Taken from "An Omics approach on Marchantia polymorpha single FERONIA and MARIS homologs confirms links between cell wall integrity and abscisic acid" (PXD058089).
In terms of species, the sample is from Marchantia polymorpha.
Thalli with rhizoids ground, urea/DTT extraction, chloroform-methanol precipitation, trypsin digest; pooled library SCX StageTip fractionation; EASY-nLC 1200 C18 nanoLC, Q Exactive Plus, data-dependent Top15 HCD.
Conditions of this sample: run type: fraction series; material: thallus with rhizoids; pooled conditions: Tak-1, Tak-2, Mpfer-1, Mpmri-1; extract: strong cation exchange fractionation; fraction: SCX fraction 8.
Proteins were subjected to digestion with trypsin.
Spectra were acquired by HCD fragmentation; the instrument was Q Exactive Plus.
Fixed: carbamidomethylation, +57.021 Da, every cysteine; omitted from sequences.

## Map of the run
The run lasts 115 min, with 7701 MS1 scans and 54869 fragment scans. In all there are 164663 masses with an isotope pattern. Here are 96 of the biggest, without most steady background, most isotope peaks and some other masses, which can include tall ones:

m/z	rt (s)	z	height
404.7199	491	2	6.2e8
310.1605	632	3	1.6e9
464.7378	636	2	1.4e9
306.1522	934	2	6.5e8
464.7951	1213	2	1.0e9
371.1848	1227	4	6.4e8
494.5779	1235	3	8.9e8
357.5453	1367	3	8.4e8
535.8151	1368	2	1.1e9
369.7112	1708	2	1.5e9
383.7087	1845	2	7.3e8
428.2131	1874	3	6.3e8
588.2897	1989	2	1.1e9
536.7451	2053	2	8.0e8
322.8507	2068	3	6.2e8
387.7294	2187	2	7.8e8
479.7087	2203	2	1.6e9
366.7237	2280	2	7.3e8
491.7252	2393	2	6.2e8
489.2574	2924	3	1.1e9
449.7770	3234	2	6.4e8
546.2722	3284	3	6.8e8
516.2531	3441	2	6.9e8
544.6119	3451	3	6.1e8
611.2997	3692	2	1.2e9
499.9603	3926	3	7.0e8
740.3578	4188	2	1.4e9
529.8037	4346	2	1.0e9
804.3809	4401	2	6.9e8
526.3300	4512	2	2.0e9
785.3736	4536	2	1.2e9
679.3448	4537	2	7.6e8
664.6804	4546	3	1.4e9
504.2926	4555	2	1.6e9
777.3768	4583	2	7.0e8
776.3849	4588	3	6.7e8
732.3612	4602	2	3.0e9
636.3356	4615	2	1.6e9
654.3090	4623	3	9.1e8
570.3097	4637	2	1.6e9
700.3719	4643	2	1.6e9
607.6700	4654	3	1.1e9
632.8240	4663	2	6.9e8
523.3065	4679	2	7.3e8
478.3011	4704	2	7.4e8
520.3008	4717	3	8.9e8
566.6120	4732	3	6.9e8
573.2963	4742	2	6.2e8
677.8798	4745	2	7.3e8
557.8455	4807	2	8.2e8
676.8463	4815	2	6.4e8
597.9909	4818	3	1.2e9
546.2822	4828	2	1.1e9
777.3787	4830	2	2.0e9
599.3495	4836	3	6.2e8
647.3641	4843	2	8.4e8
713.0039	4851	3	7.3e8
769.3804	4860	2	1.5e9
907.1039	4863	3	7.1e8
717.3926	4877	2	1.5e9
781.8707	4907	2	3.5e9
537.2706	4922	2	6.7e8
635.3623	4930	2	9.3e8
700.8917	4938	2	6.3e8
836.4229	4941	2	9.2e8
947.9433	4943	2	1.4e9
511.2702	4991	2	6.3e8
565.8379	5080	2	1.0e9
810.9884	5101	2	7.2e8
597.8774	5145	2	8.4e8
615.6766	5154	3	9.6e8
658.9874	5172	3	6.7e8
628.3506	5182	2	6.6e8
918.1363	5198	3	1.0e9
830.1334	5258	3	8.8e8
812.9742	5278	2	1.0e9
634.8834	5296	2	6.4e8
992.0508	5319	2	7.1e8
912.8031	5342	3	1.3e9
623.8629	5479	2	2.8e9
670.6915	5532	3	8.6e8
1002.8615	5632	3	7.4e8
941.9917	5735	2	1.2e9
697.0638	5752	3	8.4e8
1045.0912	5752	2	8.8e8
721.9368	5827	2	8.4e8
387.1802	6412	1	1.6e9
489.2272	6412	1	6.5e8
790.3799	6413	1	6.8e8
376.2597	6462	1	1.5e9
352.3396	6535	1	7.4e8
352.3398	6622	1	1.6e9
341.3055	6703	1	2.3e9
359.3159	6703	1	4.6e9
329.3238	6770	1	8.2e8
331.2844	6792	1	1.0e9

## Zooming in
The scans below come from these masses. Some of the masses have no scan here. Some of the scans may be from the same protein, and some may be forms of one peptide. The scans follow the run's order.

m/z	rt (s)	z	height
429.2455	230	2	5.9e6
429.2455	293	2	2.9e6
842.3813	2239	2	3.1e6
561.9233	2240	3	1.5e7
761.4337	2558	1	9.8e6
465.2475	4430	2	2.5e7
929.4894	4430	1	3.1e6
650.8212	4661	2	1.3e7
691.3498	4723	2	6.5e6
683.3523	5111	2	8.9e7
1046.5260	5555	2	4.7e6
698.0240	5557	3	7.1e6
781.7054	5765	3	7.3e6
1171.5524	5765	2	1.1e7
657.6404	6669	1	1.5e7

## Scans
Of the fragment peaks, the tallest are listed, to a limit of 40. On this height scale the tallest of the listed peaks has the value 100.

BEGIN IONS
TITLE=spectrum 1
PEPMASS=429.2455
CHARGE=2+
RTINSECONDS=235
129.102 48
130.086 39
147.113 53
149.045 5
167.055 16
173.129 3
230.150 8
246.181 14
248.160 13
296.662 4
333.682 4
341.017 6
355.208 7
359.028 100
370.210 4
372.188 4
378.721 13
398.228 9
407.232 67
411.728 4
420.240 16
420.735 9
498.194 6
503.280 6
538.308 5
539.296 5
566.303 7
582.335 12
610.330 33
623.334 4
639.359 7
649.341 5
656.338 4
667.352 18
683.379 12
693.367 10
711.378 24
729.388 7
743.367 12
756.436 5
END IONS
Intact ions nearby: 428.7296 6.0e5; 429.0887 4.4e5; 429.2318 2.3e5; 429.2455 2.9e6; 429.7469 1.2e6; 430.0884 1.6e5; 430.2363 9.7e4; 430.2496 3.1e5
First choice: TPRPSATK (99%)
Protein: V-type proton ATPase catalytic subunit A (AXG93_3506s1250, A0A176VMB8)
Peak identities: 147.113 y1, 248.160 y2, 503.280 y5, 756.436 y7, 378.721 y7++, 355.208 b3, 539.296 b5, 610.330 b6, 711.378 b7, 129.102 y1-H2O, 130.086 y1-NH3, 230.150 y2-H2O, 370.210 y7-NH3++, 296.662 b6-H2O++, 693.367 b7-H2O, 582.335 a6, 683.379 a7, 420.240 prec-H2O++, 420.735 prec-NH3++

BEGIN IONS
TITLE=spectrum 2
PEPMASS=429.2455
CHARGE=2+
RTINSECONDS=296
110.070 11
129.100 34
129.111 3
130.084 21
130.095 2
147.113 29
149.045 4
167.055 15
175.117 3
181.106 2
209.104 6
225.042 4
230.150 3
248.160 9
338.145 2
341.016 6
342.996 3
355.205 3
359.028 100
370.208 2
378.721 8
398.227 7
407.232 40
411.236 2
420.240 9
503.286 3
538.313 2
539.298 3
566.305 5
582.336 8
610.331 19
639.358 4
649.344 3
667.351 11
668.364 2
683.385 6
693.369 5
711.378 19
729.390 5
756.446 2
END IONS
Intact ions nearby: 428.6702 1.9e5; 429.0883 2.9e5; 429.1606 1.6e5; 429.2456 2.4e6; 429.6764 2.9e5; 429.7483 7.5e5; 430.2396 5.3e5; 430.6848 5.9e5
Same precursor as scan 1. The peaks in common include scan 1's b3, b5, b6, b7, y1, y2, y5 and y7++.
First choice: TPRPSATK (99%)
Protein: V-type proton ATPase catalytic subunit A (AXG93_3506s1250, A0A176VMB8)
Peak identities: 147.113 y1, 248.160 y2, 503.286 y5, 378.721 y7++, 355.205 b3, 539.298 b5, 610.331 b6, 711.378 b7, 130.084 y1-NH3, 230.150 y2-H2O, 370.208 y7-NH3++, 693.369 b7-H2O, 582.336 a6, 683.385 a7, 420.240 prec-H2O++

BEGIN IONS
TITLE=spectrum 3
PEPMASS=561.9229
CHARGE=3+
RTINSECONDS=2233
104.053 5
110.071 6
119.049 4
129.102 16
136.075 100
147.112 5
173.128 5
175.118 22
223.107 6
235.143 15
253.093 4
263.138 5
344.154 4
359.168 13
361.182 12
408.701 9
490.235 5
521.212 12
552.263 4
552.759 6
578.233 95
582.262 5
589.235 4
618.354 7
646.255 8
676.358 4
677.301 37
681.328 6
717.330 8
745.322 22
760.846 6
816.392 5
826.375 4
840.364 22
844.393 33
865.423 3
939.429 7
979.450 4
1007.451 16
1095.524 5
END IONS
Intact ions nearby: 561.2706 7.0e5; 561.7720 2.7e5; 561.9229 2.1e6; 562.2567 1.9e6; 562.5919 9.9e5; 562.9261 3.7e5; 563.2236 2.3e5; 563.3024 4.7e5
First choice: YSNSHGVVYVGCGER (99%)
Protein: V-type proton ATPase catalytic subunit A (AXG93_3506s1250, A0A176VMB8)
Peak identities: 175.118 y1, 361.182 y3, 521.212 y4, 578.233 y5, 677.301 y6, 840.364 y7, 939.429 y8, 1095.524 y10, 717.330 y13++, 760.846 y14++, 589.235 b5, 646.255 b6, 745.322 b7, 844.393 b8, 1007.451 b9, 344.154 y3-NH3, 826.375 b8-H2O, 223.107 a2, 816.392 a8, 235.143 VY-CO internal, 263.138 VY internal, 110.071 imm H, 136.075 imm Y

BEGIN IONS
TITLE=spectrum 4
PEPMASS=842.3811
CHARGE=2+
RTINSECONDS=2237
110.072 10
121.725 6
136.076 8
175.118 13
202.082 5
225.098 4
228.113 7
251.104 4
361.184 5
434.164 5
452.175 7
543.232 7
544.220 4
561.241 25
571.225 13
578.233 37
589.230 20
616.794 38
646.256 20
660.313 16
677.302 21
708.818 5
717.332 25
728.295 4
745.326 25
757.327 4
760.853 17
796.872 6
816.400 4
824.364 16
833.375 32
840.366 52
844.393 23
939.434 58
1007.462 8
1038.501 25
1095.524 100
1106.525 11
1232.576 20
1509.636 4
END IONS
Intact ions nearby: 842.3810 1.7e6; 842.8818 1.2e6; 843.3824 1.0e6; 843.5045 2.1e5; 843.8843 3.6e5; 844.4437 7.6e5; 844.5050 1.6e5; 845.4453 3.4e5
Same neutral mass as scan 3, at another charge and at about the same time. Recurring here: that scan's y3, y5, y6, y7, y8, y10, y13++ and y14++.
First choice: YSNSHGVVYVGCGER (99%)
Protein: V-type proton ATPase catalytic subunit A (AXG93_3506s1250, A0A176VMB8)
Peak identities: 175.118 y1, 361.184 y3, 578.233 y5, 677.302 y6, 840.366 y7, 939.434 y8, 1038.501 y9, 1095.524 y10, 1232.576 y11, 616.794 y11++, 660.313 y12++, 717.332 y13++, 760.853 y14++, 251.104 b2, 452.175 b4, 589.230 b5, 646.256 b6, 745.326 b7, 844.393 b8, 1007.462 b9, 1106.525 b10, 1509.636 b14, 708.818 y13-NH3++, 434.164 b4-H2O, 571.225 b5-H2O, 728.295 b7-NH3, 561.241 a5, 816.400 a8, 833.375 prec-H2O++, 202.082 SN internal, 225.098 SH internal, 110.072 imm H, 136.076 imm Y

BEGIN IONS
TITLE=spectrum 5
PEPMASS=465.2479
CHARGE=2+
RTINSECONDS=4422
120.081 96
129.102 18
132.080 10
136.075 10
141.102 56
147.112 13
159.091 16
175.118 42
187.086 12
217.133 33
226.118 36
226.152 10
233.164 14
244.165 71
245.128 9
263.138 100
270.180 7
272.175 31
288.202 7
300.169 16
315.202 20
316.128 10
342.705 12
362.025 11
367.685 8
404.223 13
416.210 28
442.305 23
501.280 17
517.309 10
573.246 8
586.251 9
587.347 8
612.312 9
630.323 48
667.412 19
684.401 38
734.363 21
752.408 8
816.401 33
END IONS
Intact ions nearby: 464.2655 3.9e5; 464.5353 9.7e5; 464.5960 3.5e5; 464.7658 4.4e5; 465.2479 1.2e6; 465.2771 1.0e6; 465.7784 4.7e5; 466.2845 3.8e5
First choice: LWEWAPK (99%)
Protein: V-type proton ATPase catalytic subunit A (AXG93_3506s1250, A0A176VMB8)
Peak identities: 147.112 y1, 244.165 y2, 315.202 y3, 501.280 y4, 630.323 y5, 816.401 y6, 300.169 b2, 129.102 y1-H2O, 226.152 y2-H2O, 612.312 y5-H2O, 272.175 a2, 573.246 WEWA internal, 159.091 imm W

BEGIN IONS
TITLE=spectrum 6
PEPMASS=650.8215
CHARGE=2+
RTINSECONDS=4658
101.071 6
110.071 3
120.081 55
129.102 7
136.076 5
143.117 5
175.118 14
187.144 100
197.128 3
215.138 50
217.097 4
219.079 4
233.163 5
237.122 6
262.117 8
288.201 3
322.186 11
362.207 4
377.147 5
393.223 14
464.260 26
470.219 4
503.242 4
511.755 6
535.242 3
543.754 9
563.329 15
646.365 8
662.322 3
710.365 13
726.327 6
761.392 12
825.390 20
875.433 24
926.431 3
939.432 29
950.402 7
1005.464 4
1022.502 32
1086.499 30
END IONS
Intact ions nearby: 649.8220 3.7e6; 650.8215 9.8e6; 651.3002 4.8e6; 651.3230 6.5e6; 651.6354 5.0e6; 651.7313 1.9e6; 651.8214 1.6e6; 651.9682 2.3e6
First choice: TLFNDM(ox)VAAFR (99%)
Protein: a variant or close relative of V-type proton ATPase catalytic subunit A (AXG93_3506s1250, A0A176VMB8)
Peak identities: 175.118 y1, 322.186 y2, 393.223 y3, 464.260 y4, 563.329 y5, 710.365 y6, 825.390 y7, 939.432 y8, 470.219 y8++, 1086.499 y9, 543.754 y9++, 215.138 b2, 362.207 b3, 646.365 y6-CH4SO, 761.392 y7-CH4SO, 875.433 y8-CH4SO, 1022.502 y9-CH4SO, 511.755 y9-CH4SO++, 535.242 y9-NH3++, 197.128 b2-H2O, 187.144 a2, 262.117 FN internal, 377.147 FND internal, 120.081 imm F

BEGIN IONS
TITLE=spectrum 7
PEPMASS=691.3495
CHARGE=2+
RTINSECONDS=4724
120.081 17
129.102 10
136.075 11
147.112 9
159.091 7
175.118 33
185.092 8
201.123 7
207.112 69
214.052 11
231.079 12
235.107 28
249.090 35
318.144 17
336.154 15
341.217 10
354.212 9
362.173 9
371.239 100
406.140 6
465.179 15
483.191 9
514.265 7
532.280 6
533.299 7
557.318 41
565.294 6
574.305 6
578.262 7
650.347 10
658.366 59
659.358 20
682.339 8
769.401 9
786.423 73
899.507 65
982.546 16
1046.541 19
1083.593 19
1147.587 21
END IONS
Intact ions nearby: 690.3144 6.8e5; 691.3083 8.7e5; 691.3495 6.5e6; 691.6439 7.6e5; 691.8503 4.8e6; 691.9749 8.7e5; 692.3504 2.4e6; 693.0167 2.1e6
First choice: SFTM(ox)LQTWPVR (99%)
Protein: V-type proton ATPase catalytic subunit A (AXG93_3506s1250, A0A176VMB8)
Peak identities: 175.118 y1, 371.239 y3, 557.318 y4, 658.366 y5, 786.423 y6, 899.507 y7, 1046.541 y8, 1147.587 y9, 235.107 b2, 336.154 b3, 483.191 b4, 354.212 y3-NH3, 769.401 y6-NH3, 982.546 y8-CH4SO, 1083.593 y9-CH4SO, 565.294 y9-H2O++, 318.144 b3-H2O, 465.179 b4-H2O, 578.262 b5-H2O, 207.112 a2, 682.339 prec-H2O++, 231.079 TM(ox)-H2O internal, 249.090 TM(ox) internal, 362.173 TM(ox)L internal, 120.081 imm F, 159.091 imm W

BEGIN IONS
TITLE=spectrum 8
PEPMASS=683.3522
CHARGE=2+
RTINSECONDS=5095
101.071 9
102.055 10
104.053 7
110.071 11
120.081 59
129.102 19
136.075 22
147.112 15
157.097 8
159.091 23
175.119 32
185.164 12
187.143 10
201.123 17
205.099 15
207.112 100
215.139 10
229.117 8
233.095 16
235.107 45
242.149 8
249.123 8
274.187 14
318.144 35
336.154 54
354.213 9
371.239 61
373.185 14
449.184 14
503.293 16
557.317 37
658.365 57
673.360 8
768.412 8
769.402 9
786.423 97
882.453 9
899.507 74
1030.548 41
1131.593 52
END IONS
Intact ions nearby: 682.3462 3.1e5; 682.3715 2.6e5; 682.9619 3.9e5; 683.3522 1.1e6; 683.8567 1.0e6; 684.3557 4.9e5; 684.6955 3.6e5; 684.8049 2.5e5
Against scan 7, the neutral mass is about 15.99 Da lighter. The peaks in common include scan 7's b2, b3, y1, y3, y4, y5, y6 and y7. Moved by the same mass: that scan's y8 to 1030.548, y9 to 1131.593.
First choice: SFTMLQTWPVR (99%)
Protein: V-type proton ATPase catalytic subunit A (AXG93_3506s1250, A0A176VMB8)
Peak identities: 175.119 y1, 274.187 y2, 371.239 y3, 557.317 y4, 658.365 y5, 786.423 y6, 899.507 y7, 1030.548 y8, 1131.593 y9, 235.107 b2, 336.154 b3, 354.213 y3-NH3, 768.412 y6-H2O, 769.402 y6-NH3, 318.144 b3-H2O, 449.184 b4-H2O, 207.112 a2, 205.099 TM-CO internal, 233.095 TM internal, 242.149 LQ internal, 249.123 FT internal, 101.071 imm Q, 104.053 imm M, 120.081 imm F, 159.091 imm W

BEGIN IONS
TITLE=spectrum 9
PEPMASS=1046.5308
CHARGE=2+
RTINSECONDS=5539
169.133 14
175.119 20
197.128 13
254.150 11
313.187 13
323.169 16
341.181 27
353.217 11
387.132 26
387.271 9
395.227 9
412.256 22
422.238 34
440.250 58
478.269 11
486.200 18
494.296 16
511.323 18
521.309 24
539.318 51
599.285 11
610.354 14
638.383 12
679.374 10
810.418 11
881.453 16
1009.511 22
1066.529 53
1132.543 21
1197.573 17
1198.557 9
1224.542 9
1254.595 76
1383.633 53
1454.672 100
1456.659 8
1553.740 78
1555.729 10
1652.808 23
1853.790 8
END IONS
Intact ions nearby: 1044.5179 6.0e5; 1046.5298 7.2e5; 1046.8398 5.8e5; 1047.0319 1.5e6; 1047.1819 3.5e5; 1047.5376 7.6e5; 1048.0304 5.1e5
First choice: VSGPVVVAEGMGGAAMYELVR (99%)
Protein: V-type proton ATPase catalytic subunit A (AXG93_3506s1250, A0A176VMB8)
Peak identities: 175.119 y1, 387.271 y3, 679.374 y5, 810.418 y6, 881.453 y7, 1009.511 y9, 1066.529 y10, 1197.573 y11, 599.285 y11++, 1254.595 y12, 1383.633 y13, 1454.672 y14, 1553.740 y15, 1652.808 y16, 341.181 b4, 440.250 b5, 539.318 b6, 638.383 b7, 323.169 b4-H2O, 422.238 b5-H2O, 521.309 b6-H2O, 313.187 a4, 412.256 a5, 511.323 a6, 169.133 PV-CO internal, 197.128 PV internal, 254.150 GPV internal, 353.217 GPVV internal

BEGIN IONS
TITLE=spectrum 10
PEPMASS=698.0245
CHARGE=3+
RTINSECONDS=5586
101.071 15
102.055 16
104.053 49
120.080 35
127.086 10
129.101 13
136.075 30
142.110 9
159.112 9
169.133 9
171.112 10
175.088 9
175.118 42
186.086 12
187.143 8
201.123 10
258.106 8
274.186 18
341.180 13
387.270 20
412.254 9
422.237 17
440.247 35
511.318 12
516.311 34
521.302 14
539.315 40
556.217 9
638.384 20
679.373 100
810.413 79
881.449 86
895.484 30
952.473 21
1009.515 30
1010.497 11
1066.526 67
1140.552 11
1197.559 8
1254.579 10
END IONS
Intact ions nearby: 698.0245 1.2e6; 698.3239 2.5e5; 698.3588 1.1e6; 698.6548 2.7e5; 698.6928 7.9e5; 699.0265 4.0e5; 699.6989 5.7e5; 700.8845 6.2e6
Same neutral mass as scan 9, at another charge. Recurring here: scan 9's y3, y5, y6, y7, y9, y10, y11 and y12.
First choice: VSGPVVVAEGMGGAAMYELVR (99%)
Protein: V-type proton ATPase catalytic subunit A (AXG93_3506s1250, A0A176VMB8)
Peak identities: 175.118 y1, 274.186 y2, 387.270 y3, 516.311 y4, 679.373 y5, 810.413 y6, 881.449 y7, 1009.515 y9, 1066.526 y10, 1197.559 y11, 1254.579 y12, 341.180 b4, 440.247 b5, 539.315 b6, 638.384 b7, 895.484 b10, 422.237 b5-H2O, 521.302 b6-H2O, 159.112 a2, 412.254 a5, 511.318 a6, 171.112 VA internal, 186.086 GGA internal, 258.106 AEG internal, 102.055 imm E, 104.053 imm M, 136.075 imm Y

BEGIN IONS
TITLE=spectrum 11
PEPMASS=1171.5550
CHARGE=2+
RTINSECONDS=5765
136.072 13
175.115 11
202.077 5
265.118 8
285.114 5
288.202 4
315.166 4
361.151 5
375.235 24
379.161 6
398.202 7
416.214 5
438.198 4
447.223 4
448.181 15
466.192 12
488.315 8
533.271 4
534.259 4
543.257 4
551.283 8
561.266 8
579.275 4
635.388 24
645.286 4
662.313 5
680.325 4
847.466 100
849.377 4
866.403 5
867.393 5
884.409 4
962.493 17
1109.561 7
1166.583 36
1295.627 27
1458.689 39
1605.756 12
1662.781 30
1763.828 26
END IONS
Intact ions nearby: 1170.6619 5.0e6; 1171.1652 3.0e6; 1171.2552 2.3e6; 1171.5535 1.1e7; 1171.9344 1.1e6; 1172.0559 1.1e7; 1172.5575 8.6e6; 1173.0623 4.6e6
First choice: YTNSLTGFYEGFDPDFISIR (99%)
Protein: a variant or close relative of V-type proton ATPase catalytic subunit A (AXG93_3506s1250, A0A176VMB8)
Peak identities: 288.202 y2, 375.235 y3, 488.315 y4, 635.388 y5, 847.466 y7, 962.493 y8, 1109.561 y9, 1166.583 y10, 1295.627 y11, 1458.689 y12, 1605.756 y13, 1662.781 y14, 1763.828 y15, 265.118 b2, 379.161 b3, 466.192 b4, 579.275 b5, 680.325 b6, 884.409 b8, 361.151 b3-H2O, 448.181 b4-H2O, 561.266 b5-H2O, 662.313 b6-H2O, 866.403 b8-H2O, 867.393 b8-NH3, 438.198 a4, 551.283 a5, 315.166 NSL internal, 416.214 TNSL internal

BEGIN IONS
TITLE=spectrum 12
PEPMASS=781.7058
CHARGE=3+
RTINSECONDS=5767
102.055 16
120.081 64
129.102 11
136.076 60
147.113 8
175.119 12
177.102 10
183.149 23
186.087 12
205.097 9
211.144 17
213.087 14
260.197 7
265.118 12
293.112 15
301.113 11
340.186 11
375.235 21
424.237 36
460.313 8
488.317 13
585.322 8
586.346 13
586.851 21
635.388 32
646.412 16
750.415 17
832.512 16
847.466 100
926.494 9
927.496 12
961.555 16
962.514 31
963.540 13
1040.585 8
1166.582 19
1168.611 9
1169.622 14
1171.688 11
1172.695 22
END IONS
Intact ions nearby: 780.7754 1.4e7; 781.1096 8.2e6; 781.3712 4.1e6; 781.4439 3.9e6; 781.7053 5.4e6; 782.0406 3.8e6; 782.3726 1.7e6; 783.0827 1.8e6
First choice: YTNSLTGFYEGFDPDFISIR at M+1 (90%)
Protein: a variant or close relative of V-type proton ATPase catalytic subunit A (AXG93_3506s1250, A0A176VMB8)
Peak identities: 175.119 y1, 375.235 y3, 488.317 y4, 635.388 y5, 750.415 y6, 847.466 y7, 424.237 y7++, 1166.582 y10, 265.118 b2, 177.102 GF-CO internal, 205.097 GF internal, 213.087 DP internal, 293.112 YE internal, 102.055 imm E, 120.081 imm F, 136.076 imm Y

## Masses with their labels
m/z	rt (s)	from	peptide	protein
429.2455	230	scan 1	TPRPSATK	V-type proton ATPase catalytic subunit A (A0A176VMB8)
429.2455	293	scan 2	TPRPSATK	V-type proton ATPase catalytic subunit A (A0A176VMB8)
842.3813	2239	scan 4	YSNSHGVVYVGCGER	V-type proton ATPase catalytic subunit A (A0A176VMB8)
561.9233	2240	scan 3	YSNSHGVVYVGCGER	V-type proton ATPase catalytic subunit A (A0A176VMB8)
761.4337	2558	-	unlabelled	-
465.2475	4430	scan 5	LWEWAPK	V-type proton ATPase catalytic subunit A (A0A176VMB8)
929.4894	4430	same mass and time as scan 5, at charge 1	LWEWAPK	V-type proton ATPase catalytic subunit A (A0A176VMB8)
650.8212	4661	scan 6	TLFNDM(ox)VAAFR	a variant or close relative of V-type proton ATPase catalytic subunit A (A0A176VMB8)
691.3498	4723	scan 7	SFTM(ox)LQTWPVR	V-type proton ATPase catalytic subunit A (A0A176VMB8)
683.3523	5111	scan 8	SFTMLQTWPVR	V-type proton ATPase catalytic subunit A (A0A176VMB8)
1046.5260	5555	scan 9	VSGPVVVAEGMGGAAMYELVR	V-type proton ATPase catalytic subunit A (A0A176VMB8)
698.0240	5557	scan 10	VSGPVVVAEGMGGAAMYELVR	V-type proton ATPase catalytic subunit A (A0A176VMB8)
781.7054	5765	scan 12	YTNSLTGFYEGFDPDFISIR at M+1	a variant or close relative of V-type proton ATPase catalytic subunit A (A0A176VMB8)
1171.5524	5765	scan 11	YTNSLTGFYEGFDPDFISIR	a variant or close relative of V-type proton ATPase catalytic subunit A (A0A176VMB8)
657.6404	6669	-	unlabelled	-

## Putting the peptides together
- Scans 1, 2, 3, 4, 5, 6, 7, 8, 9, 10, 11 and 12: 7 peptides of V-type proton ATPase catalytic subunit A (AXG93_3506s1250, A0A176VMB8) or of its close relatives.